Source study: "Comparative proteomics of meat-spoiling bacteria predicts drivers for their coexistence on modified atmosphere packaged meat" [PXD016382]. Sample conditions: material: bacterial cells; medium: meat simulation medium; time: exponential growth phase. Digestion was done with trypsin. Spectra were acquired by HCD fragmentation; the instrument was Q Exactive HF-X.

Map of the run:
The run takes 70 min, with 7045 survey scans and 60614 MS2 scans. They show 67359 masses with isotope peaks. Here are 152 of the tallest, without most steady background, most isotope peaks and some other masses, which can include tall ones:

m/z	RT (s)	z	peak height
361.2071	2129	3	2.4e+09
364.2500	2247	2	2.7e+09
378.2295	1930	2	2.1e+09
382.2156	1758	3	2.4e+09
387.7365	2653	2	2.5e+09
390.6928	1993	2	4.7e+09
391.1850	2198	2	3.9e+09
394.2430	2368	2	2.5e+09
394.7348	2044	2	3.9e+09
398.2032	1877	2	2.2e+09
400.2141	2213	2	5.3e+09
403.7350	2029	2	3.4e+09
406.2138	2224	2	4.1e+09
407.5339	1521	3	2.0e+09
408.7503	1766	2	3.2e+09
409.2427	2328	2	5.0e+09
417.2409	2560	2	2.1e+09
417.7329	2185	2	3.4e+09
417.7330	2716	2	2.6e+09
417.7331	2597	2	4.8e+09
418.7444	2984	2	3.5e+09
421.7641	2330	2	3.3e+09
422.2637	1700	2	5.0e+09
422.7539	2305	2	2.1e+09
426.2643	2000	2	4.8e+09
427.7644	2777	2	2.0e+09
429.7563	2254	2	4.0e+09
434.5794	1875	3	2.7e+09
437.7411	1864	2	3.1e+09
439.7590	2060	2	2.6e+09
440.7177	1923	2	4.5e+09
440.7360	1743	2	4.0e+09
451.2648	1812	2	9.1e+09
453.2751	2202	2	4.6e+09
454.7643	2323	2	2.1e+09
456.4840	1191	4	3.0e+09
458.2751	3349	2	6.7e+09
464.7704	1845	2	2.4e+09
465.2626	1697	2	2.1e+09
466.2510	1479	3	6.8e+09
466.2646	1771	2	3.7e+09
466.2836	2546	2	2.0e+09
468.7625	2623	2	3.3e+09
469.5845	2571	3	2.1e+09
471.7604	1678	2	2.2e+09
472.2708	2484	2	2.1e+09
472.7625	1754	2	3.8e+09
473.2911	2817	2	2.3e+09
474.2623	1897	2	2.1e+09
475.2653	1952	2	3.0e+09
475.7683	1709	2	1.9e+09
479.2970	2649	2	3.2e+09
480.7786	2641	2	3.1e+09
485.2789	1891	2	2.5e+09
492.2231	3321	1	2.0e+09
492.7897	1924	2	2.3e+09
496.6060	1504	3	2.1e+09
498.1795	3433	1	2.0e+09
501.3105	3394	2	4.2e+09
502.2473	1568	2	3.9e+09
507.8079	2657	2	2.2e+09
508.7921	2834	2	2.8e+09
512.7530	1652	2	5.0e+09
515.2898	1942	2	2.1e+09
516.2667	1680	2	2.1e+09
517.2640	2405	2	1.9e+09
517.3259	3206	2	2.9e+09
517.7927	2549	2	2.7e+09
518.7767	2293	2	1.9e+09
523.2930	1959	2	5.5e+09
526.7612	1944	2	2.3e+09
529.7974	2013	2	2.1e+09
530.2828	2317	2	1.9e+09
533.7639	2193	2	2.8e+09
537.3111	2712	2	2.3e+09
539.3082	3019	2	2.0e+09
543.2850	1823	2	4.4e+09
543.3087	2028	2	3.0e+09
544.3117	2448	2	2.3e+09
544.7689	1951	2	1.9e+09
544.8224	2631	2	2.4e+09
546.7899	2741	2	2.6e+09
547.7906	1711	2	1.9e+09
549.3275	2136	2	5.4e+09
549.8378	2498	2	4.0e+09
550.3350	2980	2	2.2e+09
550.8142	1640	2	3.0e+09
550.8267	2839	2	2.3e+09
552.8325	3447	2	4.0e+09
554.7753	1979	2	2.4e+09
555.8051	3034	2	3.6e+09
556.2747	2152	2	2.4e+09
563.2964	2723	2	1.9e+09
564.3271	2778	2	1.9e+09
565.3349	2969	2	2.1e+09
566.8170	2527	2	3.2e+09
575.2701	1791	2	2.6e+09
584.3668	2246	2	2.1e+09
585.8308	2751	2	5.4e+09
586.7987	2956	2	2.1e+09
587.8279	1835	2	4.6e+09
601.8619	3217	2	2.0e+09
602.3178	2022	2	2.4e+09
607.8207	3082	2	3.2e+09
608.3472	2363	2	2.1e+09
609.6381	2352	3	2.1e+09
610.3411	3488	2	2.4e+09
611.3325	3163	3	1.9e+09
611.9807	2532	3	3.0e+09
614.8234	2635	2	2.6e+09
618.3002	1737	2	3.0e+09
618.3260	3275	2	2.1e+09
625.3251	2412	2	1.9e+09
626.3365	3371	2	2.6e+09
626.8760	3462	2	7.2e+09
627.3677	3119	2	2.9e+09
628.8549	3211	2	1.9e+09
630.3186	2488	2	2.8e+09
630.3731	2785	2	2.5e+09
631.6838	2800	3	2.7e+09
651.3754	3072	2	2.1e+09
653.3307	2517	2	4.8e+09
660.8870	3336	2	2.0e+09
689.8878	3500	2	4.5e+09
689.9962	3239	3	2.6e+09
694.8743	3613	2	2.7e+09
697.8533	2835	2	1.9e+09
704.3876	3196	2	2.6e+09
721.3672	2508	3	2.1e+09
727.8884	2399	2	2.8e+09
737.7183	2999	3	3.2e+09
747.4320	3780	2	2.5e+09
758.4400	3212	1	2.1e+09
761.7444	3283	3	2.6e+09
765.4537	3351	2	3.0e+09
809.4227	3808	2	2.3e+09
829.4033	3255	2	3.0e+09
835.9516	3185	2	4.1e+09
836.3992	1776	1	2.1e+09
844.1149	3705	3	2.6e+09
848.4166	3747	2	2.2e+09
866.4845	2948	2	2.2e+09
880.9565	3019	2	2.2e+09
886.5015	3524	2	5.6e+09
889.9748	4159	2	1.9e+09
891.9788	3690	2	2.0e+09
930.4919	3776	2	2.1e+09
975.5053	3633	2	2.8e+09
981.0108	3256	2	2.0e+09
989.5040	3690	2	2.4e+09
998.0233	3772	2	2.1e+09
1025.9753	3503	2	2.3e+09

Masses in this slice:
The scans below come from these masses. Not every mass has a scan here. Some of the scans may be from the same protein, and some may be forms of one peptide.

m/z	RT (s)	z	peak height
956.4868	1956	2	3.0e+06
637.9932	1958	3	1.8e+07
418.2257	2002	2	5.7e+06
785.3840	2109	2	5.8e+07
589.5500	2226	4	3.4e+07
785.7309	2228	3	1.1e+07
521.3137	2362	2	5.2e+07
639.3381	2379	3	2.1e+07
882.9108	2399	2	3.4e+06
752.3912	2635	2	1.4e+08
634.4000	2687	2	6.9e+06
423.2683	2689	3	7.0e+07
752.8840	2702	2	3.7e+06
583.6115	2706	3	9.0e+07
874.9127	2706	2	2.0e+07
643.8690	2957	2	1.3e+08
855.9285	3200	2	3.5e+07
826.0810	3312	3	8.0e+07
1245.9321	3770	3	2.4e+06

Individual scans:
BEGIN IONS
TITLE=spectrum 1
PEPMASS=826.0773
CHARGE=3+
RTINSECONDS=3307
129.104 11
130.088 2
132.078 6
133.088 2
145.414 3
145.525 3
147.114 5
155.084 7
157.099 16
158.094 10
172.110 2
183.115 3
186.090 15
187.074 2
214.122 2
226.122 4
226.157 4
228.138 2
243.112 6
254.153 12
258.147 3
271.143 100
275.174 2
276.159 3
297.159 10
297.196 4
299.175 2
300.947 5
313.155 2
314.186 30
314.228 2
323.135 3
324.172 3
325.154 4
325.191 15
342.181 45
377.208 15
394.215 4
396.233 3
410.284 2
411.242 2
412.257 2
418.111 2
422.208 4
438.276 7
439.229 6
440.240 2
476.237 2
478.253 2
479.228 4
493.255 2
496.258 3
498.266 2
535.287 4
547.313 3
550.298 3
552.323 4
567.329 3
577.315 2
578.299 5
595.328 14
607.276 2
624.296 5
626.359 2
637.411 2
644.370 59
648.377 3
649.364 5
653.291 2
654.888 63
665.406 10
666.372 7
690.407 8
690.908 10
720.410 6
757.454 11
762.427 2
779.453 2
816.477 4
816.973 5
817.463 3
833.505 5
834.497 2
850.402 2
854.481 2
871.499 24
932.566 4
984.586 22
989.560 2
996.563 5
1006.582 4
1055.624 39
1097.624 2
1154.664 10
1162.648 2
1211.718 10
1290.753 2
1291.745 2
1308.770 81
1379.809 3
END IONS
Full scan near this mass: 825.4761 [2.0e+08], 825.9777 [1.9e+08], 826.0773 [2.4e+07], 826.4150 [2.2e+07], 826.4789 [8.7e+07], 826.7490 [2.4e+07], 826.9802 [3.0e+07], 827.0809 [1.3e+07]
Suggested sequence: QVHGAMPETGENAGTYLANFLQK, probability 0.90
From: Acetylornithine deacetylase/Succinyl-diaminopimelate desuccinylase and related deacylases (C122C_1924, A0ABM9V0J4)
Peak labels: {"129.104": "y1-18", "130.088": "y1-17", "147.114": "y1", "228.138": "b2", "258.147": "y2-17", "275.174": "y2", "325.191": "y5^2+", "422.208": "b4", "476.237": "b5-17", "493.255": "b5", "607.276": "b6-17", "624.296": "b6", "649.364": "y5", "653.291": "b13-17^2+", "720.410": "y6", "816.477": "y7-17", "833.505": "y7", "850.402": "b8", "996.563": "y8", "1097.624": "y9"}
Likely co-fragmented peptide: GVNAPGVAINLPGITEK/2 at m/z 825.48, with b2 157.099, b3 271.143, y2 276.159, b4 342.181, y3 377.208, b6 496.258, y5 547.313, b7 595.328, y6 644.370, y7 757.454, b9 779.453, y8 871.499, y9 984.586, b11 1006.582, y10 1055.624, y12 1211.718, y13 1308.770, y14 1379.809

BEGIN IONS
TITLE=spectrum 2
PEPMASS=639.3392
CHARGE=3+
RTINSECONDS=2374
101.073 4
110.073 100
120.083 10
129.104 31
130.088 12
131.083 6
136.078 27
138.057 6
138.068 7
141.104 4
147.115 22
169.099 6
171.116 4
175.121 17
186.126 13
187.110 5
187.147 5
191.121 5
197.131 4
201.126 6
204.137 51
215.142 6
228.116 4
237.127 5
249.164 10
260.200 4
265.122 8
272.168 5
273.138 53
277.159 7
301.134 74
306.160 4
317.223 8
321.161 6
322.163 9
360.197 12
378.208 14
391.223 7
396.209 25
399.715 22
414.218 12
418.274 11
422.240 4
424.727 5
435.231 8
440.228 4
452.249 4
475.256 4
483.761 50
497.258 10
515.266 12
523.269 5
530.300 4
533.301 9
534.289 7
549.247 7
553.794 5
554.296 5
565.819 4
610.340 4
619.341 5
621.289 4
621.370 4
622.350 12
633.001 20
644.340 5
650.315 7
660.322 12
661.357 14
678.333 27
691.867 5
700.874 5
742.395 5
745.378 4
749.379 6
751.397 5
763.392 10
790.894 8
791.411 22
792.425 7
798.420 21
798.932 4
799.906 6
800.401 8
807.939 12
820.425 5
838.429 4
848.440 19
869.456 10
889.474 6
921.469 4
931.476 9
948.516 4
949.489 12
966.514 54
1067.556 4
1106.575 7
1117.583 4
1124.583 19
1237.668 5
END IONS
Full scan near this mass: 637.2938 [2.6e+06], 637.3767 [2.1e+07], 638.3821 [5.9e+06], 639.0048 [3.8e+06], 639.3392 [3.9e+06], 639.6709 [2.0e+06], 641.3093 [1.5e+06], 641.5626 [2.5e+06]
Suggested sequence: HYLTYLGTPAHQDTIGK as its M+1 isotope, probability 0.99
From: Acetylornithine deacetylase/Succinyl-diaminopimelate desuccinylase and related deacylases (C122C_1924, A0ABM9V0J4)
Peak labels: {"101.073": "immonium Q", "110.073": "immonium H", "129.104": "y1-18", "130.088": "y1-17", "136.078": "immonium Y", "141.104": "int PA-28", "147.115": "y1", "169.099": "int PA", "171.116": "int LG", "186.126": "y2-18", "187.110": "y2-17", "187.147": "int LT-28", "197.131": "int LT-18", "201.126": "y4-17^2+", "204.137": "y2", "215.142": "int LT", "237.127": "int TY-28", "249.164": "int YL-28", "265.122": "int TY", "273.138": "a2", "277.159": "int YL", "301.134": "b2", "306.160": "int PAH", "317.223": "y3", "360.197": "int YLT-18", "378.208": "int YLT", "396.209": "b6^2+", "399.715": "y7^2+", "414.218": "b3", "418.274": "y4", "424.727": "b7^2+", "435.231": "y8^2+", "475.256": "b8^2+", "483.761": "y9^2+", "497.258": "b4-18", "515.266": "b4", "533.301": "y5", "534.289": "y10^2+", "549.247": "int PAHQD", "553.794": "y11-18^2+", "554.296": "y11-18^2+ isotope", "610.340": "y12-18^2+", "619.341": "y12^2+", "633.001": "precursor-18^3+", "644.340": "y6-17", "660.322": "b5-18", "661.357": "y6", "678.333": "b5", "691.867": "y13-18^2+", "700.874": "y13^2+", "742.395": "y14-18^2+", "749.379": "b13^2+", "751.397": "y14^2+", "790.894": "b14-18^2+", "791.411": "b6", "798.420": "y7", "798.932": "y15-18^2+", "807.939": "y15^2+", "848.440": "b7", "869.456": "y8", "889.474": "y16^2+", "931.476": "b8-18", "949.489": "b8", "966.514": "y9", "1067.556": "y10", "1106.575": "y11-18", "1117.583": "b10", "1124.583": "y11", "1237.668": "y12"}

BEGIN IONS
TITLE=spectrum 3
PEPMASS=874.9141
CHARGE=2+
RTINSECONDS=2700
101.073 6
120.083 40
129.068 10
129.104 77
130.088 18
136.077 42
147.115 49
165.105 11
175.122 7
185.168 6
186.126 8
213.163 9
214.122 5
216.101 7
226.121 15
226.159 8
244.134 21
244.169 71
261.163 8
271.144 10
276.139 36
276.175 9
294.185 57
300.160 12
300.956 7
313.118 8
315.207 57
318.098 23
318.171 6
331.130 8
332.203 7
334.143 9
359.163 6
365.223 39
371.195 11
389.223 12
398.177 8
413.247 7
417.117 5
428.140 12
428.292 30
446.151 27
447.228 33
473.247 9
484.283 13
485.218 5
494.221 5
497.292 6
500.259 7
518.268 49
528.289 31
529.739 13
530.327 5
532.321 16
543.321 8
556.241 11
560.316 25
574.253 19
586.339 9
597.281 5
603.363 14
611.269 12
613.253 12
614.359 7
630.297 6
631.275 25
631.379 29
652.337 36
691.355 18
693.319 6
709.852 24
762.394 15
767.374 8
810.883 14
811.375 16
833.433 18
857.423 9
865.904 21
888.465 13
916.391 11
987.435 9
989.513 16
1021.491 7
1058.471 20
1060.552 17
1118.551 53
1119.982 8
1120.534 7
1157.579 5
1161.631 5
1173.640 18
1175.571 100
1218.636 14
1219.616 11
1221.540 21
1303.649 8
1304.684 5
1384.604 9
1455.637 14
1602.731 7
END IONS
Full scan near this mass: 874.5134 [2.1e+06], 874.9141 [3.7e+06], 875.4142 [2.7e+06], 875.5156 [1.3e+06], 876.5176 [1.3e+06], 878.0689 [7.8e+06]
Suggested sequence: GASDDKGPGMAAYYAFK, probability 0.99
From: Acetylornithine deacetylase/Succinyl-diaminopimelate desuccinylase and related deacylases (C122C_1924, A0ABM9V0J4)
Peak labels: {"101.073": "a2", "120.083": "immonium F", "129.068": "b2", "129.104": "y1-18", "130.088": "y1-17", "136.077": "immonium Y", "147.115": "y1", "186.126": "int KG", "216.101": "b3", "244.134": "int DK", "276.175": "y2-18", "294.185": "y2", "313.118": "b4-18", "318.098": "int SDD", "331.130": "b4", "359.163": "int DDK", "365.223": "y3", "398.177": "int AYY", "485.218": "b11-18^2+", "494.221": "b11^2+", "528.289": "y4", "529.739": "b12^2+", "556.241": "b6-18", "574.253": "b6", "611.269": "b13^2+", "631.275": "b7", "652.337": "y12^2+", "691.355": "y5", "709.852": "y13^2+", "762.394": "y6", "767.374": "y14^2+", "810.883": "y15^2+", "833.433": "y7", "865.904": "precursor-18^2+", "916.391": "b10", "987.435": "b11", "1021.491": "y9", "1058.471": "b12", "1118.551": "y10", "1175.571": "y11", "1221.540": "b13", "1384.604": "b14", "1455.637": "b15"}

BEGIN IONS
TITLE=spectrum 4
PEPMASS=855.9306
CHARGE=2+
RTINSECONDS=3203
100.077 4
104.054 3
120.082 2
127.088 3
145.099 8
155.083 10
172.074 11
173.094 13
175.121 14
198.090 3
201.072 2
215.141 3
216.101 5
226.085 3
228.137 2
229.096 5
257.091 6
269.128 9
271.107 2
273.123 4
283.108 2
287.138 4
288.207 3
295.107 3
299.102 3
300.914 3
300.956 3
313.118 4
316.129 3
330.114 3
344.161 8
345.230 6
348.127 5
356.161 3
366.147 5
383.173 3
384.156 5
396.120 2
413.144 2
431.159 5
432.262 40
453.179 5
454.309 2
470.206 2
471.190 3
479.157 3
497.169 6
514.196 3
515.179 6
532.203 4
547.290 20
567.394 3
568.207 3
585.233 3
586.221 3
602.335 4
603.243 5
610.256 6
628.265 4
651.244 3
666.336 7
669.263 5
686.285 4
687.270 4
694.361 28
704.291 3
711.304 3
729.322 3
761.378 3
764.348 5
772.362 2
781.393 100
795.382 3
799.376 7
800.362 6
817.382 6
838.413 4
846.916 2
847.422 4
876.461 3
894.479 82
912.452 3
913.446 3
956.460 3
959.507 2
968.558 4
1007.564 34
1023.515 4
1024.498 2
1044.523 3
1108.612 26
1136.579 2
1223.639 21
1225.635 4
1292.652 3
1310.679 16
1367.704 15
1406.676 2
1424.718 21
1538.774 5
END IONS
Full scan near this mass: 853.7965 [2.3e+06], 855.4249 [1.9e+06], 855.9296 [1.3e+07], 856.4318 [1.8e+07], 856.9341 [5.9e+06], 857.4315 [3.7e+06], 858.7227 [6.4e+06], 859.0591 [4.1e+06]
Suggested sequence: ATNGGSDTLLSFDSGLR, probability 0.99
From: Acetylornithine deacetylase/Succinyl-diaminopimelate desuccinylase and related deacylases (C122C_1924, A0ABM9V0J4)
Peak labels: {"120.082": "immonium F", "145.099": "a2", "155.083": "b2-18", "172.074": "int NG", "173.094": "b2", "175.121": "y1", "198.090": "int TN-18", "215.141": "int TL", "216.101": "int TN", "229.096": "int NGG", "269.128": "b3-18", "273.123": "int TNG", "287.138": "b3", "288.207": "y2", "316.129": "int NGGS", "344.161": "b4", "345.230": "y3", "383.173": "b5-18", "384.156": "b5-17", "432.262": "y4", "470.206": "b6-18", "471.190": "b6-17", "547.290": "y5", "585.233": "b7-18", "586.221": "b7-17", "603.243": "b7", "686.285": "b8-18", "687.270": "b8-17", "694.361": "y6", "704.291": "b8", "761.378": "y15-17^2+", "781.393": "y7", "799.376": "b9-18", "817.382": "b9", "846.916": "precursor-18^2+", "847.422": "precursor-17^2+", "876.461": "y8-18", "894.479": "y8", "912.452": "b10-18", "913.446": "b10-17", "1007.564": "y9", "1108.612": "y10", "1223.639": "y11", "1310.679": "y12", "1367.704": "y13", "1424.718": "y14", "1538.774": "y15"}
Likely co-fragmented peptide: MSELNLNIEPM[+15.9949]QFK/2 at m/z 855.43, with b3 348.127, y5 666.336, y6 795.382, b9 1044.523

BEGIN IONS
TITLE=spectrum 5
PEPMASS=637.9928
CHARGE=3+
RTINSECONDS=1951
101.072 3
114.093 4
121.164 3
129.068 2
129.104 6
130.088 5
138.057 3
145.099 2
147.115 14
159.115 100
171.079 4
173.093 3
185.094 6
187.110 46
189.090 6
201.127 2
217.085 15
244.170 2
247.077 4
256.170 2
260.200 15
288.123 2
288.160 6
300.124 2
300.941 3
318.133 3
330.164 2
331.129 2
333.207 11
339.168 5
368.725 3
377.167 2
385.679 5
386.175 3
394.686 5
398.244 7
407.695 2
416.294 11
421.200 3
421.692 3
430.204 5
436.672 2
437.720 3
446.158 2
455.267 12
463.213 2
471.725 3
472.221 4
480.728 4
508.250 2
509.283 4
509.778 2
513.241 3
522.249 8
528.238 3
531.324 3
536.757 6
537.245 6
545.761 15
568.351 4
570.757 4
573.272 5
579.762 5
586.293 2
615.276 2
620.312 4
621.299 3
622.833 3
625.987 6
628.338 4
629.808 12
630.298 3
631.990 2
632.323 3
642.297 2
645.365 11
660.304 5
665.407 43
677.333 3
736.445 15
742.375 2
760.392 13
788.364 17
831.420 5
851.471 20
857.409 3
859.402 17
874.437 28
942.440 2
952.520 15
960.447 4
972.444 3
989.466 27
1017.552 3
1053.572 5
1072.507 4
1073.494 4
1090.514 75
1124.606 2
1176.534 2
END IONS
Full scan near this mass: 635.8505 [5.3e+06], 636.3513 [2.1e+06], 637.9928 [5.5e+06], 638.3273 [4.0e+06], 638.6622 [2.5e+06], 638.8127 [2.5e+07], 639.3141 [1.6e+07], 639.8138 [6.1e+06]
Suggested sequence: SVRDDSQATTDAPLGPGPK, probability 0.99
From: Acetylornithine deacetylase/Succinyl-diaminopimelate desuccinylase and related deacylases (C122C_1924, A0ABM9V0J4)
Peak labels: {"101.072": "immonium Q", "129.104": "y1-18", "130.088": "y1-17", "145.099": "int AT-28", "147.115": "y1", "159.115": "a2", "173.093": "int AT", "187.110": "b2", "189.090": "int TD-28", "217.085": "int TD", "244.170": "y2", "288.123": "int TDA", "300.124": "int TTD-18", "318.133": "int TTD", "331.129": "int DSQ", "333.207": "y7^2+", "368.725": "y8^2+", "385.679": "b7-18^2+", "386.175": "b7-17^2+", "394.686": "b7^2+", "398.244": "y4", "421.200": "b8-18^2+", "421.692": "b8-17^2+", "430.204": "b8^2+", "446.158": "int DDSQ", "455.267": "y5", "471.725": "b9-18^2+", "472.221": "b9-17^2+", "480.728": "b9^2+", "522.249": "b10-18^2+", "568.351": "y6", "573.272": "b5", "579.762": "b11-18^2+", "615.276": "b12-18^2+", "631.990": "precursor-18^3+", "632.323": "precursor-17^3+", "642.297": "b6-18", "660.304": "b6", "665.407": "y7", "736.445": "y8", "788.364": "b7", "851.471": "y9", "859.402": "b8", "942.440": "b9-18", "952.520": "y10", "960.447": "b9", "1053.572": "y11", "1124.606": "y12", "1176.534": "b11"}
Likely co-fragmented peptide: SVTDNDNDGVLK/2 at m/z 638.81, with y2 260.200, b3 288.160, y4 416.294, y5 531.324, y6 645.365, y7 760.392, y8 874.437, y9 989.466, y10 1090.514

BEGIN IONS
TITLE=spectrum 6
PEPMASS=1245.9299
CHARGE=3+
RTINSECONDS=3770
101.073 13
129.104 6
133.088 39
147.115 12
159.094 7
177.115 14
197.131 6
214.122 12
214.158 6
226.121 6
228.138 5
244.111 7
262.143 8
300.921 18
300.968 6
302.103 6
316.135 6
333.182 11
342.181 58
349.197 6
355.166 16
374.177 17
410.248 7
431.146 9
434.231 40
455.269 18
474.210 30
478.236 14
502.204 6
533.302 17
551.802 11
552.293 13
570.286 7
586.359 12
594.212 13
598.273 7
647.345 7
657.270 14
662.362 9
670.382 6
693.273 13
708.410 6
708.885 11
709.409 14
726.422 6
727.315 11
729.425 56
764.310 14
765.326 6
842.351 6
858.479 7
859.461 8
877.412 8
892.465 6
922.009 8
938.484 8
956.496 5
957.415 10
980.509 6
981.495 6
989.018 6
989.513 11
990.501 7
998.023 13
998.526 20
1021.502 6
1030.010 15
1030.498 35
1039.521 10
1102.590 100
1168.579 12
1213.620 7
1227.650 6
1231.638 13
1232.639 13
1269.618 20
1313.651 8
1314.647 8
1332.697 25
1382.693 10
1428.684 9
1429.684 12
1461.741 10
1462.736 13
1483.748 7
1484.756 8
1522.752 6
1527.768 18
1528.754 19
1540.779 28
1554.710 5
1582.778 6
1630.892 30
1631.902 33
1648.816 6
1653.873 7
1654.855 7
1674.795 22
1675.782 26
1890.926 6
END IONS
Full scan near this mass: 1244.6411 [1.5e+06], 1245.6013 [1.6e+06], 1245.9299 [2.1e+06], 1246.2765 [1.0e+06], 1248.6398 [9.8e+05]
Suggested sequence: DADEYVAILSHVDVM[+15.9949]PAGEGWETEPFEPVVTADK as its M+3 isotope, probability 0.90
From: Acetylornithine deacetylase/Succinyl-diaminopimelate desuccinylase and related deacylases (C122C_1924, A0ABM9V0J4)
Peak labels: {"129.104": "y1-18", "147.115": "y1", "159.094": "immonium W", "226.121": "int PAG", "262.143": "y2", "302.103": "b3", "316.135": "int M[+15.9949]PA", "333.182": "y3", "355.166": "int PAGE", "374.177": "int EPF", "431.146": "b4", "434.231": "y4", "502.204": "int EGWE", "533.302": "y5", "551.802": "y10^2+", "594.212": "b5", "598.273": "int PAGEGW", "693.273": "b6", "729.425": "y7", "764.310": "b7", "858.479": "y8", "877.412": "b16-18^2+", "990.501": "b9", "1021.502": "y19-17^2+", "1030.010": "y19^2+", "1102.590": "y10", "1213.620": "y11-18", "1231.638": "y11", "1232.639": "y11 isotope", "1313.651": "b12", "1314.647": "b12 isotope", "1332.697": "y12", "1428.684": "b13", "1429.684": "b13 isotope", "1461.741": "y13", "1462.736": "y13 isotope", "1527.768": "b14", "1674.795": "b15", "1890.926": "y17"}

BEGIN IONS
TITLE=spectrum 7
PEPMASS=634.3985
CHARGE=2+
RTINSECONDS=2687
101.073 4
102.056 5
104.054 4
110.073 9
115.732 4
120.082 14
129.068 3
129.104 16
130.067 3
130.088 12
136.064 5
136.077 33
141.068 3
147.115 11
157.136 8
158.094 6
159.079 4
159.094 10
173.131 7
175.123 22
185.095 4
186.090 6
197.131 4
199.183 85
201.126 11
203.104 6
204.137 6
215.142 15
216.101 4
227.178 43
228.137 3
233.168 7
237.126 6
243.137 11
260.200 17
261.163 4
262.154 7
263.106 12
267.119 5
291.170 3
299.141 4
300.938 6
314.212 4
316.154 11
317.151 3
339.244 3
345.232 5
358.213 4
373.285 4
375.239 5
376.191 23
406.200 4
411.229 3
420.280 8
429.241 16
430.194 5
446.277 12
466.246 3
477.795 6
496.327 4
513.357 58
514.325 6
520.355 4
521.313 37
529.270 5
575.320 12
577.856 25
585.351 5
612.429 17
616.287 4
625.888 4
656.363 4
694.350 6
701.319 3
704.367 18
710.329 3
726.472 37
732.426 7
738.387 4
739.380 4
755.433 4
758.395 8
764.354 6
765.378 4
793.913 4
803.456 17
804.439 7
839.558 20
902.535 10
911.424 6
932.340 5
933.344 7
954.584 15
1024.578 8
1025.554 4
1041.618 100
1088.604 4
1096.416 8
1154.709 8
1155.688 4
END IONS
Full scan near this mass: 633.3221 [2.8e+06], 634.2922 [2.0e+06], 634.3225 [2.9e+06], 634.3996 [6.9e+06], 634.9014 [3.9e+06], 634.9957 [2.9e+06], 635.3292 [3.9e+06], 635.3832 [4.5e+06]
Suggested sequence: ILSDLNVPLKR, probability 0.99
From: Acetylornithine deacetylase/Succinyl-diaminopimelate desuccinylase and related deacylases (C122C_1924, A0ABM9V0J4)
Peak labels: {"158.094": "y1-17", "173.131": "int LS-28", "175.123": "y1", "197.131": "int VP", "199.183": "a2", "201.126": "int LS", "227.178": "b2", "228.137": "int LN", "314.212": "b3", "316.154": "int LSD", "339.244": "int PLK", "411.229": "b4-18", "420.280": "y7^2+", "429.241": "b4", "477.795": "y8^2+", "496.327": "y4-17", "513.357": "y4", "521.313": "y9^2+", "577.856": "y10^2+", "612.429": "y5", "625.888": "precursor-17^2+", "656.363": "b6", "726.472": "y6", "755.433": "b7", "839.558": "y7", "954.584": "y8", "1041.618": "y9", "1154.709": "y10"}
Likely co-fragmented peptide: TYDNHDDAYVEEALSR/3 at m/z 633.29, with y2 262.154, y3 375.239, y4 446.277, y5 575.320, y6 704.367

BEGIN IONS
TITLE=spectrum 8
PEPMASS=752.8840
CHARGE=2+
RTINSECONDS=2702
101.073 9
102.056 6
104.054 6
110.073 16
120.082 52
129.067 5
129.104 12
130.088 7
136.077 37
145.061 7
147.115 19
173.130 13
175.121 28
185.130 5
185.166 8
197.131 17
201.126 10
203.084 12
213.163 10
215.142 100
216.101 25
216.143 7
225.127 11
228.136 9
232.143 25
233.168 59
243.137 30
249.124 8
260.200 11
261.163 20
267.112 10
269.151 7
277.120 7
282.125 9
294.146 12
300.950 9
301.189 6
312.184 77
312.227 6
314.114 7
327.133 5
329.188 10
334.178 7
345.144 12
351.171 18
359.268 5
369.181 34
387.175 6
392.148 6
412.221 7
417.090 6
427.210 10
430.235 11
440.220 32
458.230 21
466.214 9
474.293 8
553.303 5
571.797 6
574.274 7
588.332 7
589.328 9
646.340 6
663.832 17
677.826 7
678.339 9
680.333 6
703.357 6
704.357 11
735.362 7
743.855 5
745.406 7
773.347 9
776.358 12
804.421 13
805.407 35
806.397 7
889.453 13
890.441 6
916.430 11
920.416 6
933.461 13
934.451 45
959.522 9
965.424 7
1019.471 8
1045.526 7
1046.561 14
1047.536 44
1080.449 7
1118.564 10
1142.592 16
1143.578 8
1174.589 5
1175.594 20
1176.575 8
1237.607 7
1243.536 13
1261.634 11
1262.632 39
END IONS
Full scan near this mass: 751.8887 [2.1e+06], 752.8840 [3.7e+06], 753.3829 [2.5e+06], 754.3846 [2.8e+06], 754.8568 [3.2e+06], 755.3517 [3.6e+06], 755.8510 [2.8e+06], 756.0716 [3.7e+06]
Suggested sequence: EISGALETDN[+0.9840]DVIK, probability 0.95
From: Acetylornithine deacetylase/Succinyl-diaminopimelate desuccinylase and related deacylases (C122C_1924, A0ABM9V0J4)
Peak labels: {"102.056": "a1", "129.104": "y1-18", "130.088": "y1-17", "147.115": "y1", "215.142": "a2", "216.101": "int SGA", "216.143": "a2 isotope", "225.127": "b2-18", "243.137": "b2", "260.200": "y2", "329.188": "int ISGA", "359.268": "y3", "369.181": "b4-18", "430.235": "a5", "440.220": "b5-18", "458.230": "b5", "474.293": "y4", "553.303": "b6-18", "589.328": "y5", "704.357": "y6", "805.407": "y7", "916.430": "b9", "934.451": "y8", "1047.536": "y9", "1118.564": "y10", "1175.594": "y11", "1262.632": "y12"}

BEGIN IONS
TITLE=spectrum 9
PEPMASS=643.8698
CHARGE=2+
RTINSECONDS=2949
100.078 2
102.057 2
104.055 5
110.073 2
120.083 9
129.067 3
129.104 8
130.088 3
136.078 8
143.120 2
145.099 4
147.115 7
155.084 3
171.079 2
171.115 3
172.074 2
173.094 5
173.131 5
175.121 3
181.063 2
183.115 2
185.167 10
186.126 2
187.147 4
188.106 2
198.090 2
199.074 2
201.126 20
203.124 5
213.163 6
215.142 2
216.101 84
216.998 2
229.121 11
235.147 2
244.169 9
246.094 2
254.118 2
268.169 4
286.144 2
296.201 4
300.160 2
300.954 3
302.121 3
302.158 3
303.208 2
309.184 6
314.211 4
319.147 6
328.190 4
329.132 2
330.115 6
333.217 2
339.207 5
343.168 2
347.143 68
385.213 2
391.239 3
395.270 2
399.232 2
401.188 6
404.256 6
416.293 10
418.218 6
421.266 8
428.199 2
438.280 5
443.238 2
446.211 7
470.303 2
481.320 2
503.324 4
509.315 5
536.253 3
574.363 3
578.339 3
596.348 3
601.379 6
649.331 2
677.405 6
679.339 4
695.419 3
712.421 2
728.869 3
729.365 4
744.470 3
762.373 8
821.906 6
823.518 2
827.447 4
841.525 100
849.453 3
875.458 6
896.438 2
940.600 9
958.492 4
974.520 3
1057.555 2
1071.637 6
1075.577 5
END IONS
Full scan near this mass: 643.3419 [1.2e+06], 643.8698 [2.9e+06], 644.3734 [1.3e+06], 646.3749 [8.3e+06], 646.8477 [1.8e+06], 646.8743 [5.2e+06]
Suggested sequence: TNMVPGLAVASVK, probability 0.99
From: Acetylornithine deacetylase/Succinyl-diaminopimelate desuccinylase and related deacylases (C122C_1924, A0ABM9V0J4)
Peak labels: {"104.055": "immonium M", "129.104": "y1-18", "130.088": "y1-17", "143.120": "int GL-28", "147.115": "y1", "155.084": "int PG", "171.115": "int GL", "188.106": "a2", "198.090": "b2-18", "199.074": "b2-17", "216.101": "b2", "246.094": "int NM", "268.169": "int PGL", "319.147": "a3", "329.132": "b3-18", "330.115": "b3-17", "333.217": "y3", "339.207": "int PGLA", "347.143": "b3", "404.256": "y4", "418.218": "a4", "421.266": "y9^2+", "428.199": "b4-18", "438.280": "int PGLAV", "446.211": "b4", "503.324": "y5", "509.315": "int PGLAVA", "574.363": "y6", "744.470": "y8", "823.518": "y9-18", "841.525": "y9", "940.600": "y10", "1071.637": "y11"}

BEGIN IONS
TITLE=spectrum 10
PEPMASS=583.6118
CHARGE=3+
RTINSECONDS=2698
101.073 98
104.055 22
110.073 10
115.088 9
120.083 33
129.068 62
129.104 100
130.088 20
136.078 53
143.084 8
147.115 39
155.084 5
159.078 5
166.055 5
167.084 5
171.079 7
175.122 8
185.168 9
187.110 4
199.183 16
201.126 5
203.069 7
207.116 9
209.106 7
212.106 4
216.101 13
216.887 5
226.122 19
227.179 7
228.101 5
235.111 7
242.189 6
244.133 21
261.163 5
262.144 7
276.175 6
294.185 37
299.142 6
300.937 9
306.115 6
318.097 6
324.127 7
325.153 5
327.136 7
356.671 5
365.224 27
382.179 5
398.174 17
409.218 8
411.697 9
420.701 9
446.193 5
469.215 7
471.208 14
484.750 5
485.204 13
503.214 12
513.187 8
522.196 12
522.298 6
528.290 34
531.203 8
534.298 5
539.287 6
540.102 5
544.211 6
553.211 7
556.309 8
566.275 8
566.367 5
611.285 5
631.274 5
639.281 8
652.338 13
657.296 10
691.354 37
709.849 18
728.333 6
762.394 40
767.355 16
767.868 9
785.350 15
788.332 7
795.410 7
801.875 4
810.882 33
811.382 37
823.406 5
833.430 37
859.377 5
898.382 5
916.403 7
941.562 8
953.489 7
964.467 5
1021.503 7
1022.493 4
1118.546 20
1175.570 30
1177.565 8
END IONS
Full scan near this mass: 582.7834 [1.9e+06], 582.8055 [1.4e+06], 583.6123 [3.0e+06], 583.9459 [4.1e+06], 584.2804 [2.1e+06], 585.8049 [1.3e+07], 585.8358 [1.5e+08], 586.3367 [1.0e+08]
Same neutral mass as scan 3, at another charge and at about the same time. Shared peaks include that scan's y6, y7, y9, y10, y11, y12^2+, y13^2+ and y15^2+.
Suggested sequence: GASDDKGPGMAAYYAFK, probability 0.99
From: Acetylornithine deacetylase/Succinyl-diaminopimelate desuccinylase and related deacylases (C122C_1924, A0ABM9V0J4)
Peak labels: {"101.073": "a2", "104.055": "immonium M", "115.088": "int AA-28", "120.083": "immonium F", "129.068": "b2", "129.104": "y1-18", "130.088": "y1-17", "136.078": "immonium Y", "143.084": "int AA", "147.115": "y1", "155.084": "int GP", "159.078": "int AS", "203.069": "int SD", "207.116": "int AY-28", "212.106": "int GPG", "216.101": "b3", "235.111": "int AY", "244.133": "int DK", "276.175": "y2-18", "294.185": "y2", "299.142": "int YY-28", "318.097": "int SDD", "327.136": "int YY", "365.224": "y3", "382.179": "int YAF", "398.174": "int AYY", "446.193": "int SDDK", "469.215": "int AAYY", "528.290": "y4", "631.274": "b7", "652.338": "y12^2+", "691.354": "y5", "709.849": "y13^2+", "728.333": "b8", "762.394": "y6", "767.355": "y14^2+", "785.350": "b9", "801.875": "y15-18^2+", "810.882": "y15^2+", "811.382": "y15^2+ isotope", "833.430": "y7", "898.382": "b10-18", "916.403": "b10", "964.467": "y8", "1021.503": "y9", "1118.546": "y10", "1175.570": "y11"}

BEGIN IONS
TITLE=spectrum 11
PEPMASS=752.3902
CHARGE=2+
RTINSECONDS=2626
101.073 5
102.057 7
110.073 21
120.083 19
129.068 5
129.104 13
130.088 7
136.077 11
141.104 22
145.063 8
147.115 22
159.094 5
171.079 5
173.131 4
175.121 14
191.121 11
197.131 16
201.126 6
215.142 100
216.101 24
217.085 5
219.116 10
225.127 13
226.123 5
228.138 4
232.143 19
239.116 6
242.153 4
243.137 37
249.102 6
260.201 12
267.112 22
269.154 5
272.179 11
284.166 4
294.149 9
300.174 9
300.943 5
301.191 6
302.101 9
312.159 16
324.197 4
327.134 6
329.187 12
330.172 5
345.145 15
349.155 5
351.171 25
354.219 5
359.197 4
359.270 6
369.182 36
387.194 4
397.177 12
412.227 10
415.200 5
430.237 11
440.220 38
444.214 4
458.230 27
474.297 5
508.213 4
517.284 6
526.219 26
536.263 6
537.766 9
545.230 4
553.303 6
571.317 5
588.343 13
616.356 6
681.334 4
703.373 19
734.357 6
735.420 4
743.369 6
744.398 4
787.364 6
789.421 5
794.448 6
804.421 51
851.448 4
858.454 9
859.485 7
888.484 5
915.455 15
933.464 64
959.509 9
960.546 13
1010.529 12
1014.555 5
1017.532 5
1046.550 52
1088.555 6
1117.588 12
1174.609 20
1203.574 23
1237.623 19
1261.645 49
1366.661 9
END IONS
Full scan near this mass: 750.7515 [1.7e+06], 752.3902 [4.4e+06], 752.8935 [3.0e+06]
Compared with scan 8, the neutral mass is about 0.99 Da lighter. Recurring here: that scan's b2, b5, y1, y2, y3 and y4. Shifted by that mass: that scan's y5 to 588.343, y6 to 703.373, y7 to 804.421, y8 to 933.464, y9 to 1046.550.
Suggested sequence: EISGALETDNDVIK, probability 0.99
From: Acetylornithine deacetylase/Succinyl-diaminopimelate desuccinylase and related deacylases (C122C_1924, A0ABM9V0J4)
Peak labels: {"101.073": "int GA-28", "102.057": "a1", "129.068": "int GA", "129.104": "y1-18", "130.088": "y1-17", "145.063": "int SG", "147.115": "y1", "173.131": "int IS-28", "201.126": "int IS", "215.142": "a2", "216.101": "int SGA", "217.085": "int TD", "225.127": "b2-18", "242.153": "int GAL", "243.137": "b2", "260.201": "y2", "312.159": "b3-18", "329.187": "int ISGA", "330.172": "b3", "359.197": "a4", "359.270": "y3", "369.182": "b4-18", "387.194": "b4", "430.237": "a5", "440.220": "b5-18", "458.230": "b5", "474.297": "y4", "553.303": "b6-18", "571.317": "b6", "588.343": "y5", "703.373": "y6", "804.421": "y7", "915.455": "y8-18", "933.464": "y8", "1046.550": "y9", "1117.588": "y10", "1174.609": "y11", "1261.645": "y12"}
Likely co-fragmented peptide: IWDETNQVNLDR/2 at m/z 751.88, with y1 175.121, b2 300.174, b3 415.200, y4 517.284, y7 858.454, y8 959.509, y10 1203.574

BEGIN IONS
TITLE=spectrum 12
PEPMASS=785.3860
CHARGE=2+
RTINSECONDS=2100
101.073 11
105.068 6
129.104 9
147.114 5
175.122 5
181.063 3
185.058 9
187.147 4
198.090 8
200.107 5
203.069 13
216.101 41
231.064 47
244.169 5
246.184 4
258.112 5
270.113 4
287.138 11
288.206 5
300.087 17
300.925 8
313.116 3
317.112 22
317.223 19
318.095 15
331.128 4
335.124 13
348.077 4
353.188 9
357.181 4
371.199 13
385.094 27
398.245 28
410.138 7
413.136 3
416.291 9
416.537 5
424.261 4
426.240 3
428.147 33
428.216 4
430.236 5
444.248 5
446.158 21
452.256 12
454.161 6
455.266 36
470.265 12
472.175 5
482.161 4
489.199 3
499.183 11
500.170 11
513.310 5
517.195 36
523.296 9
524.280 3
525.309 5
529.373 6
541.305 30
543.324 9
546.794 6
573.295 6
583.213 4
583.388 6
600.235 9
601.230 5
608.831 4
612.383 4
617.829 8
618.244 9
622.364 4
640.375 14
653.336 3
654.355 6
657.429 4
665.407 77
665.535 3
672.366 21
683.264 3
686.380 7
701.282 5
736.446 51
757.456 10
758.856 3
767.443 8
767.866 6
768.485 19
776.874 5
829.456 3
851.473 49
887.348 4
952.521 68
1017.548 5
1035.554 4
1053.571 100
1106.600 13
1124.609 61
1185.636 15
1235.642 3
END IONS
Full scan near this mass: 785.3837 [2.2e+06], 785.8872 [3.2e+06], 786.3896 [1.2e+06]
Against scan 5, this peptide measures about 342.20 Da lighter. Shared peaks include scan 5's y4, y5, y7, y8, y9, y10, y11 and y12. Moved by the same mass: scan 5's b6 to 318.095 (b3 here), b7 to 446.158 (b4 here), b8 to 517.195 (b5 here), b9 to 618.244 (b6 here).
Suggested sequence: DDSQATTDAPLGPGPK, probability 0.99
From: Acetylornithine deacetylase/Succinyl-diaminopimelate desuccinylase and related deacylases (C122C_1924, A0ABM9V0J4)
Peak labels: {"101.073": "immonium Q", "129.104": "y1-18", "147.114": "y1", "198.090": "int SQ-18", "200.107": "int QA", "203.069": "a2", "216.101": "int SQ", "231.064": "b2", "244.169": "y2", "287.138": "int SQA", "300.087": "b3-18", "313.116": "int DSQ-18", "318.095": "b3", "331.128": "int DSQ", "398.245": "y4", "426.240": "y9^2+", "428.147": "b4-18", "446.158": "b4", "455.266": "y5", "489.199": "a5", "499.183": "b5-18", "500.170": "b5-17", "517.195": "b5", "600.235": "b6-18", "617.829": "y13-18^2+", "618.244": "b6", "665.407": "y7", "701.282": "b7-18", "736.446": "y8", "776.874": "precursor-17^2+", "851.473": "y9", "887.348": "b9-18", "952.521": "y10", "1035.554": "y11-18", "1053.571": "y11", "1106.600": "y12-18", "1124.609": "y12", "1235.642": "y13-17"}

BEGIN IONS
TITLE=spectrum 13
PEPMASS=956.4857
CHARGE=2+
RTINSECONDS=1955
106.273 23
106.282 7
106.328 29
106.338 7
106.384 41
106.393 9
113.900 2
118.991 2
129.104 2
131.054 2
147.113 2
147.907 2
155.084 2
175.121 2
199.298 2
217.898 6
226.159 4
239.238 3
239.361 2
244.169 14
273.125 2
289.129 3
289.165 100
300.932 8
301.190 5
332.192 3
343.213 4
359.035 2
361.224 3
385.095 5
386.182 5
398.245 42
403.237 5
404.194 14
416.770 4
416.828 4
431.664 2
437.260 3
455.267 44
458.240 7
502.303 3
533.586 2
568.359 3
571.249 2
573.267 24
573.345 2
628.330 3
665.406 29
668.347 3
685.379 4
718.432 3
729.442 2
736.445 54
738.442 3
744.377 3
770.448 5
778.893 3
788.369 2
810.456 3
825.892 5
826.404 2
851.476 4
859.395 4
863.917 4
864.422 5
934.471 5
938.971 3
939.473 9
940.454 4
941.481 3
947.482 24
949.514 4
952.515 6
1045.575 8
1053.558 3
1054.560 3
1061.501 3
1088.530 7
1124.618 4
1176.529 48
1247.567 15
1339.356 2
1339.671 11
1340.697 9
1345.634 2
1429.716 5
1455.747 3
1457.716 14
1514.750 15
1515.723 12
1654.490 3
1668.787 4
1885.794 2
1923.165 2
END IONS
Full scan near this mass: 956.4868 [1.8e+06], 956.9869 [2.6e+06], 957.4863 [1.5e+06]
The same neutral mass as scan 5, at another charge and at about the same time. Shared peaks include scan 5's y5, y6, y7, y8, y9, y10, y11 and y12.
Suggested sequence: SVRDDSQATTDAPLGPGPK, probability 0.99
From: Acetylornithine deacetylase/Succinyl-diaminopimelate desuccinylase and related deacylases (C122C_1924, A0ABM9V0J4)
Peak labels: {"129.104": "y1-18", "147.113": "y1", "155.084": "int GP", "226.159": "y2-18", "244.169": "y2", "301.190": "y3", "343.213": "b3", "398.245": "y4", "455.267": "y5", "458.240": "b4", "568.359": "y6", "573.267": "b5", "665.406": "y7", "736.445": "y8", "788.369": "b7", "825.892": "b17-18^2+", "826.404": "b17-17^2+", "851.476": "y9", "859.395": "b8", "947.482": "precursor-18^2+", "952.515": "y10", "1053.558": "y11", "1054.560": "y11 isotope", "1061.501": "b10", "1124.618": "y12", "1176.529": "b11", "1247.567": "b12", "1429.716": "a14", "1457.716": "b14", "1514.750": "b15", "1668.787": "b17"}

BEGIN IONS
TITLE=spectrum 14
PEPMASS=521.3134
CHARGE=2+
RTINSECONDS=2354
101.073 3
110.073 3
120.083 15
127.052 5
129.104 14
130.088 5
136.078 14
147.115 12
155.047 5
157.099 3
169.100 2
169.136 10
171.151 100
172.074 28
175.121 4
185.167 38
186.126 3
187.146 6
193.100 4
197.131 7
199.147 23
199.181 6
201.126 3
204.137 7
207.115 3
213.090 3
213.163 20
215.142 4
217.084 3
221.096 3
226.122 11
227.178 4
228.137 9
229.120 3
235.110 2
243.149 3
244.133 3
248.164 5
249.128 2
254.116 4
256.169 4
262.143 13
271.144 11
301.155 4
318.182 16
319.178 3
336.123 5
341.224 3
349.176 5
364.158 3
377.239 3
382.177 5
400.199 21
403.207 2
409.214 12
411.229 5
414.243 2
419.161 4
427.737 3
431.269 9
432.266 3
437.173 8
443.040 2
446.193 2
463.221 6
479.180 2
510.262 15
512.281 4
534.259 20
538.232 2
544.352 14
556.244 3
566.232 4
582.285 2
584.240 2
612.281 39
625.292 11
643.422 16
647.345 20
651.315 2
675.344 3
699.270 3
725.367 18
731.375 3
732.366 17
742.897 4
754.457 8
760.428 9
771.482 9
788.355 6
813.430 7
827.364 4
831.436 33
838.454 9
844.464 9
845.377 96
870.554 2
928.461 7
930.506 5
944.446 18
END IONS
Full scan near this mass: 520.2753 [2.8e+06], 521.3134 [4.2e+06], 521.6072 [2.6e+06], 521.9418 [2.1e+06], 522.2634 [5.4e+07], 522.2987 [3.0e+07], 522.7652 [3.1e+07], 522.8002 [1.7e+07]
Suggested sequence: GNVQVLINGK, probability 0.99
From: Acetylornithine deacetylase/Succinyl-diaminopimelate desuccinylase and related deacylases (C122C_1924, A0ABM9V0J4)
Peak labels: {"101.073": "immonium Q", "129.104": "y1-18", "130.088": "y1-17", "147.115": "y1", "155.047": "b2-17", "172.074": "b2", "186.126": "y2-18", "204.137": "y2", "243.149": "a3", "254.116": "b3-17", "271.144": "b3", "301.155": "y3-17", "318.182": "y3", "382.177": "b4-17", "414.243": "y4-17", "431.269": "y4", "544.352": "y5", "643.422": "y6", "754.457": "y7-17", "771.482": "y7", "870.554": "y8"}
Likely co-fragmented peptide: VVGYDTFDK/2 at m/z 522.26, with b2 199.147, b3 256.169, y2 262.143, y3 409.214, y4 510.262, b5 534.259, y5 625.292, y6 788.355, y7 845.377, y8 944.446

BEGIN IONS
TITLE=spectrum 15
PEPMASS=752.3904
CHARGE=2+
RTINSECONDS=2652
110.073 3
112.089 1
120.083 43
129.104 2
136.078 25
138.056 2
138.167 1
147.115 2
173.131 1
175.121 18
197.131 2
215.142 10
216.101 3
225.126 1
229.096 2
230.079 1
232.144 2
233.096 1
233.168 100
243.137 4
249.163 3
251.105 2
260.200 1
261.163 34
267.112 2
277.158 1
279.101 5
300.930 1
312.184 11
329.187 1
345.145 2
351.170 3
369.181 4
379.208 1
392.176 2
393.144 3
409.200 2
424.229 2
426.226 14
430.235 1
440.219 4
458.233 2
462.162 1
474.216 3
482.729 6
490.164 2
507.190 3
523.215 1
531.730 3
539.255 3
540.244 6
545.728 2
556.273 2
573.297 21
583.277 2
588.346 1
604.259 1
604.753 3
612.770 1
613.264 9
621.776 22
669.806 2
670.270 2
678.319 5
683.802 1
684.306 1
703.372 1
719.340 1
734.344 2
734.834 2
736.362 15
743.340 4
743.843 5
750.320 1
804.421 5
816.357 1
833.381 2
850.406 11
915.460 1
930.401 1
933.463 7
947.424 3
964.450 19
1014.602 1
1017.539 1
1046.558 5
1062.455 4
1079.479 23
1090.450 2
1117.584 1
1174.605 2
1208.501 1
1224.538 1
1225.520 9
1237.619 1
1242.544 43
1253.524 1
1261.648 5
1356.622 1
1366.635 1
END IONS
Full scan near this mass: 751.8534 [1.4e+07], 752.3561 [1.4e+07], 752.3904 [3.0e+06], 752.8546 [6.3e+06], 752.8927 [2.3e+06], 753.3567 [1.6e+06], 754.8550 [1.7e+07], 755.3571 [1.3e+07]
Same precursor as scan 11 and at about the same time. Shared peaks include that scan's y5, y6, y7, y8, y9, y10, y11 and y12.
Suggested sequence: EISGALETDNDVIK, probability 0.90
From: Acetylornithine deacetylase/Succinyl-diaminopimelate desuccinylase and related deacylases (C122C_1924, A0ABM9V0J4)
Peak labels: {"129.104": "y1-18", "147.115": "y1", "215.142": "a2", "225.126": "b2-18", "243.137": "b2", "260.200": "y2", "369.181": "b4-18", "430.235": "a5", "440.219": "b5-18", "458.233": "b5", "588.346": "y5", "703.372": "y6", "804.421": "y7", "915.460": "y8-18", "933.463": "y8", "1046.558": "y9", "1117.584": "y10", "1174.605": "y11", "1261.648": "y12"}
Likely co-fragmented peptide: FIYDNNYFNHR/2 at m/z 751.85, with y1 175.121, b2 261.163, y2 312.184, b3 424.229, y3 426.226, b4 539.255, y4 573.297, y5 736.362, y6 850.406, y7 964.450, y8 1079.479, y9 1242.544

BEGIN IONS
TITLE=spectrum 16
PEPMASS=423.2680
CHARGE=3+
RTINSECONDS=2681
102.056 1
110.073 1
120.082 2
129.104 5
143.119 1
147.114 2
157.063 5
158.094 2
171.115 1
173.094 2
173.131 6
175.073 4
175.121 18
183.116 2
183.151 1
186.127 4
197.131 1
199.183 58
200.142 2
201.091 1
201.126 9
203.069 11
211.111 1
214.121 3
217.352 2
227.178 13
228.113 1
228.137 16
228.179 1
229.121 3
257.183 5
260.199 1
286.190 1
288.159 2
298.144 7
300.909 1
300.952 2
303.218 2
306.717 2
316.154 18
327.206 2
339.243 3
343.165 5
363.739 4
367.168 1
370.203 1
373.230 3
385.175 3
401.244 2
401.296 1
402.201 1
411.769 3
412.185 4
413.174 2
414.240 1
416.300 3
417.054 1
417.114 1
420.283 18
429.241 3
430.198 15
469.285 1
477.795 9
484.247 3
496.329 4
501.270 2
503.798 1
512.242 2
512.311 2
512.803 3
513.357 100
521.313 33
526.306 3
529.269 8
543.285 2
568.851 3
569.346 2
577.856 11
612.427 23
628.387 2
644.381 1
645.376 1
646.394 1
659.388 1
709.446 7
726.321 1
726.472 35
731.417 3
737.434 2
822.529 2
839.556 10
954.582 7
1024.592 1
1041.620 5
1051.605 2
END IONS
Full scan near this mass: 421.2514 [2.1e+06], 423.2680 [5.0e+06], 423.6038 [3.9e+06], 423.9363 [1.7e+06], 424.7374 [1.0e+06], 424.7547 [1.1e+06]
Same neutral mass as scan 7, at another charge and at about the same time. The peaks in common include scan 7's y6, y7, y7^2+, y8, y8^2+, y9, y9^2+ and y10^2+.
Suggested sequence: ILSDLNVPLKR, probability 0.99
From: Acetylornithine deacetylase/Succinyl-diaminopimelate desuccinylase and related deacylases (C122C_1924, A0ABM9V0J4)
Peak labels: {"158.094": "y1-17", "173.131": "int LS-28", "175.073": "int SD-28", "175.121": "y1", "183.116": "int LS-18", "186.127": "int NV-28", "197.131": "int VP", "199.183": "a2", "200.142": "y3-17^2+", "201.126": "int LS", "203.069": "int SD", "214.121": "int NV", "227.178": "b2", "228.137": "int LN", "229.121": "int DL", "257.183": "y4^2+", "286.190": "y2-17", "298.144": "int LSD-18", "303.218": "y2", "306.717": "y5^2+", "316.154": "int LSD", "327.206": "int LNV", "339.243": "int PLK", "343.165": "int DLN", "363.739": "y6^2+", "401.244": "a4", "411.769": "y7-17^2+", "416.300": "y3", "420.283": "y7^2+", "429.241": "b4", "430.198": "int SDLN", "469.285": "y8-17^2+", "477.795": "y8^2+", "496.329": "y4-17", "512.311": "y9-18^2+", "512.803": "y9-17^2+", "513.357": "y4", "521.313": "y9^2+", "568.851": "y10-18^2+", "569.346": "y10-17^2+", "577.856": "y10^2+", "612.427": "y5", "709.446": "y6-17", "726.472": "y6", "737.434": "b7-18", "822.529": "y7-17", "839.556": "y7", "954.582": "y8", "1024.592": "y9-17", "1041.620": "y9"}

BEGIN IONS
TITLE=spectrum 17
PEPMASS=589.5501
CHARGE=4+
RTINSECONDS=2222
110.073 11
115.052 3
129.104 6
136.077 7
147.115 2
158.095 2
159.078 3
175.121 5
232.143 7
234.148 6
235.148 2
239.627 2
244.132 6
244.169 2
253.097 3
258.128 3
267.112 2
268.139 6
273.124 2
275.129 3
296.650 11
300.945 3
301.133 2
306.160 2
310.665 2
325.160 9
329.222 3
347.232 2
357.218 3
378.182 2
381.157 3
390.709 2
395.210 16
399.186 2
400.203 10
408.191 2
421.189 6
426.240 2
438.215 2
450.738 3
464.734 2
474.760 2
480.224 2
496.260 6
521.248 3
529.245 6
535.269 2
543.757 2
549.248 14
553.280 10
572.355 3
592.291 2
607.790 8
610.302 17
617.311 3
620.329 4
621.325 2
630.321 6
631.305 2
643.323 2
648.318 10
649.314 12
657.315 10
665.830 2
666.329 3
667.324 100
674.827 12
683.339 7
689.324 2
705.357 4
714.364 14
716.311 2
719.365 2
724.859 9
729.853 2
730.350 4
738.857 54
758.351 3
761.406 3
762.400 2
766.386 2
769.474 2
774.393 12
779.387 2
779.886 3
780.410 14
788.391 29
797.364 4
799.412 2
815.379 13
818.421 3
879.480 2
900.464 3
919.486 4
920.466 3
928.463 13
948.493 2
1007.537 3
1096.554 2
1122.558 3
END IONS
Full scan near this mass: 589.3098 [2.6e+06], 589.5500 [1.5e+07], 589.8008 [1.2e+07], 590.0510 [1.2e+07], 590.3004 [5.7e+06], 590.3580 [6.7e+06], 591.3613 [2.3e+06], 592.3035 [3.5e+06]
Suggested sequence: VYHEQTGLPAHDQVIGGGTYGR, probability 0.99
From: Acetylornithine deacetylase/Succinyl-diaminopimelate desuccinylase and related deacylases (C122C_1924, A0ABM9V0J4)
Peak labels: {"110.073": "immonium H", "115.052": "int GG", "136.077": "immonium Y", "158.095": "y1-17", "159.078": "int TG", "175.121": "y1", "232.143": "y2", "235.148": "a2", "239.627": "y4-18^2+", "253.097": "int HD", "267.112": "int HE", "268.139": "y5-18^2+", "273.124": "int GGGT", "296.650": "y6-18^2+", "301.133": "int YH", "306.160": "int PAH", "325.160": "y7-18^2+", "378.182": "y3-17", "381.157": "int HDQ", "390.709": "y8^2+", "395.210": "y3", "399.186": "b7-18^2+", "400.203": "b3", "408.191": "b7^2+", "421.189": "int PAHD", "464.734": "b8^2+", "480.224": "int HDQV", "496.260": "y4", "529.245": "b4", "535.269": "y5-18", "549.248": "int PAHDQ", "553.280": "y5", "592.291": "y6-18", "610.302": "y6", "617.311": "b11^2+", "630.321": "y12^2+", "648.318": "int PAHDQV", "649.314": "y7-18", "665.830": "y13^2+", "667.324": "y7", "674.827": "b12^2+", "705.357": "y14-18^2+", "714.364": "y14^2+", "729.853": "b13-18^2+", "730.350": "b13-17^2+", "738.857": "b13^2+", "758.351": "b6", "762.400": "y8-18", "779.387": "b14-18^2+", "779.886": "b14-18^2+ isotope", "780.410": "y8", "788.391": "b14^2+", "797.364": "b7-18", "799.412": "y16^2+", "815.379": "b7", "879.480": "y9", "900.464": "a8", "928.463": "b8", "1007.537": "y10", "1096.554": "b10", "1122.558": "y11"}

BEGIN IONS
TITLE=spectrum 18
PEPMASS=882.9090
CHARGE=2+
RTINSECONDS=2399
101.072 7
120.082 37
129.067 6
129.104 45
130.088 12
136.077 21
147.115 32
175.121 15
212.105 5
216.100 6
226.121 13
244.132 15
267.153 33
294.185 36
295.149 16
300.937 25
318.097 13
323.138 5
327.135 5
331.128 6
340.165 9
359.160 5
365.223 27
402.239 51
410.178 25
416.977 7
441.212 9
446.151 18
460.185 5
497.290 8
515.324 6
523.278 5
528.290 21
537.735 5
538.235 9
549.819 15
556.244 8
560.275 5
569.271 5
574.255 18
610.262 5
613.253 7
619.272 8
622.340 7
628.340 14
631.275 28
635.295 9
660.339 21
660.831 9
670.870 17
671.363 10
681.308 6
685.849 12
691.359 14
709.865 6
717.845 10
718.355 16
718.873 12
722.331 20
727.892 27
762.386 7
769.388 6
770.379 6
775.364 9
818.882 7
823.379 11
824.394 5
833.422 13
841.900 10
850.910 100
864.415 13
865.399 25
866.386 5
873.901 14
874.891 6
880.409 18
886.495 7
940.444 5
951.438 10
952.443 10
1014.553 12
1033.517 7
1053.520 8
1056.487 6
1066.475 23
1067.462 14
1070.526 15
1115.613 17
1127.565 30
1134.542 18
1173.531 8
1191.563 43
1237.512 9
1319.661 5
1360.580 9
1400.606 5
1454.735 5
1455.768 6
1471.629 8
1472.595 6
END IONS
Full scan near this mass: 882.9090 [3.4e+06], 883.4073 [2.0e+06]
Compared with scan 3, this peptide measures about 15.99 Da heavier. Shared peaks include that scan's b7, y1, y2, y3, y4, y5, y6 and y7. Shifted by that mass, divided by the ion's charge: that scan's b12^2+ to 537.735, b13 to 1237.512, b13^2+ to 619.272, b14 to 1400.606, b15 to 1471.629.
Suggested sequence: GASDDKGPGM[+15.9949]AAYYAFK, probability 0.99
From: Acetylornithine deacetylase/Succinyl-diaminopimelate desuccinylase and related deacylases (C122C_1924, A0ABM9V0J4)
Peak labels: {"101.072": "a2", "120.082": "immonium F", "129.067": "b2", "129.104": "y1-18", "130.088": "y1-17", "136.077": "immonium Y", "147.115": "y1", "212.105": "int GPG", "216.100": "b3", "294.185": "y2", "318.097": "int SDD", "331.128": "b4", "359.160": "int DDK", "365.223": "y3", "446.151": "b5", "528.290": "y4", "537.735": "b12^2+", "556.244": "b6-18", "574.255": "b6", "610.262": "b13-18^2+", "613.253": "b7-18", "619.272": "b13^2+", "631.275": "b7", "660.339": "y12^2+", "685.849": "y13-64^2+", "691.359": "y5", "717.845": "y13^2+", "762.386": "y6", "775.364": "y14^2+", "818.882": "y15^2+", "833.422": "y7", "850.910": "precursor-64^2+", "873.901": "precursor-18^2+", "1127.565": "y11-64", "1134.542": "y10", "1173.531": "b13-64", "1191.563": "y11", "1237.512": "b13", "1319.661": "y12", "1400.606": "b14", "1471.629": "b15"}

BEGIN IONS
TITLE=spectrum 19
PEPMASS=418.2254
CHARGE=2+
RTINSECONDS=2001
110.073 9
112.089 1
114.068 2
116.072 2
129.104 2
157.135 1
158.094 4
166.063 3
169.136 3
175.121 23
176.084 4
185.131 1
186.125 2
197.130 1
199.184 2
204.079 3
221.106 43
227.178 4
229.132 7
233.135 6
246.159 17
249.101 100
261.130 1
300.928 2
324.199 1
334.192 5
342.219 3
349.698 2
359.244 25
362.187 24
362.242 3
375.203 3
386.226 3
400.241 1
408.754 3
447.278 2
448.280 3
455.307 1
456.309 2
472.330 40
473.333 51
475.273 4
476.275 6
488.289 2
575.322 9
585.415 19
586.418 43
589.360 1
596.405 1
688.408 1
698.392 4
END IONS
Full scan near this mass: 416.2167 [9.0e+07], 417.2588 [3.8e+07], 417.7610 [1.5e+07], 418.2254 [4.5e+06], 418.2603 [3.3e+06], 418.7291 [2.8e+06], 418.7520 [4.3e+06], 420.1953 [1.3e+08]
Suggested sequence: M[+15.9949]LSIAER, probability 0.80; alternatively M[+15.9949]LSIEAR, probability 0.10
Two adjacent residues could be the other way round.
From: Acetylornithine deacetylase/Succinyl-diaminopimelate desuccinylase and related deacylases (C122C_1924, A0ABM9V0J4), if the peptide is right
Peak labels for the leading candidate: {"112.089": "immonium R-17", "158.094": "y1-17", "175.121": "y1", "197.130": "b2-64", "233.135": "a2", "261.130": "b2", "375.203": "y3", "386.226": "precursor-64^2+", "488.289": "y4", "575.322": "y5", "688.408": "y6"}

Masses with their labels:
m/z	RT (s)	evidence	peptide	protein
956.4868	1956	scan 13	SVRDDSQATTDAPLGPGPK	Acetylornithine deacetylase/Succinyl-diaminopimelate desuccinylase and related deacylases (A0ABM9V0J4)
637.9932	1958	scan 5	SVRDDSQATTDAPLGPGPK	Acetylornithine deacetylase/Succinyl-diaminopimelate desuccinylase and related deacylases (A0ABM9V0J4)
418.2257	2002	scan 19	M[+15.9949]LSIAER (uncertain)	Acetylornithine deacetylase/Succinyl-diaminopimelate desuccinylase and related deacylases (A0ABM9V0J4), if the peptide is right
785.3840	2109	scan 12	DDSQATTDAPLGPGPK	Acetylornithine deacetylase/Succinyl-diaminopimelate desuccinylase and related deacylases (A0ABM9V0J4)
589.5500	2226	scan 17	VYHEQTGLPAHDQVIGGGTYGR	Acetylornithine deacetylase/Succinyl-diaminopimelate desuccinylase and related deacylases (A0ABM9V0J4)
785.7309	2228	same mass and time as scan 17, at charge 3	VYHEQTGLPAHDQVIGGGTYGR	Acetylornithine deacetylase/Succinyl-diaminopimelate desuccinylase and related deacylases (A0ABM9V0J4)
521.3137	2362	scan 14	GNVQVLINGK	Acetylornithine deacetylase/Succinyl-diaminopimelate desuccinylase and related deacylases (A0ABM9V0J4)
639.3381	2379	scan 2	HYLTYLGTPAHQDTIGK as its M+1 isotope	Acetylornithine deacetylase/Succinyl-diaminopimelate desuccinylase and related deacylases (A0ABM9V0J4)
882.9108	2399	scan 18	GASDDKGPGM[+15.9949]AAYYAFK	Acetylornithine deacetylase/Succinyl-diaminopimelate desuccinylase and related deacylases (A0ABM9V0J4)
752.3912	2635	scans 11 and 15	EISGALETDNDVIK	Acetylornithine deacetylase/Succinyl-diaminopimelate desuccinylase and related deacylases (A0ABM9V0J4)
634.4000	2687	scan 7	ILSDLNVPLKR	Acetylornithine deacetylase/Succinyl-diaminopimelate desuccinylase and related deacylases (A0ABM9V0J4)
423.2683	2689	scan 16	ILSDLNVPLKR	Acetylornithine deacetylase/Succinyl-diaminopimelate desuccinylase and related deacylases (A0ABM9V0J4)
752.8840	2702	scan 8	EISGALETDN[+0.9840]DVIK	Acetylornithine deacetylase/Succinyl-diaminopimelate desuccinylase and related deacylases (A0ABM9V0J4)
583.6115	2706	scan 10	GASDDKGPGMAAYYAFK	Acetylornithine deacetylase/Succinyl-diaminopimelate desuccinylase and related deacylases (A0ABM9V0J4)
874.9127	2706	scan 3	GASDDKGPGMAAYYAFK	Acetylornithine deacetylase/Succinyl-diaminopimelate desuccinylase and related deacylases (A0ABM9V0J4)
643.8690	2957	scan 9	TNMVPGLAVASVK	Acetylornithine deacetylase/Succinyl-diaminopimelate desuccinylase and related deacylases (A0ABM9V0J4)
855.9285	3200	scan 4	ATNGGSDTLLSFDSGLR	Acetylornithine deacetylase/Succinyl-diaminopimelate desuccinylase and related deacylases (A0ABM9V0J4)
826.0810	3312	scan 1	QVHGAMPETGENAGTYLANFLQK	Acetylornithine deacetylase/Succinyl-diaminopimelate desuccinylase and related deacylases (A0ABM9V0J4)
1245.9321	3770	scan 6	DADEYVAILSHVDVM[+15.9949]PAGEGWETEPFEPVVTADK as its M+3 isotope	Acetylornithine deacetylase/Succinyl-diaminopimelate desuccinylase and related deacylases (A0ABM9V0J4)

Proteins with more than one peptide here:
- Scans 1, 2, 3, 4, 5, 6, 7, 8, 9, 10, 11, 12, 13, 14, 15, 16, 17 and 18: 12 peptides of Acetylornithine deacetylase/Succinyl-diaminopimelate desuccinylase and related deacylases (C122C_1924, A0ABM9V0J4). These scans cover residues 28-46, 79-112, 117-144, 189-228, 248-261, 268-290, 299-315 and 401-422 of its 471 residues. Scan 19 may belong here too.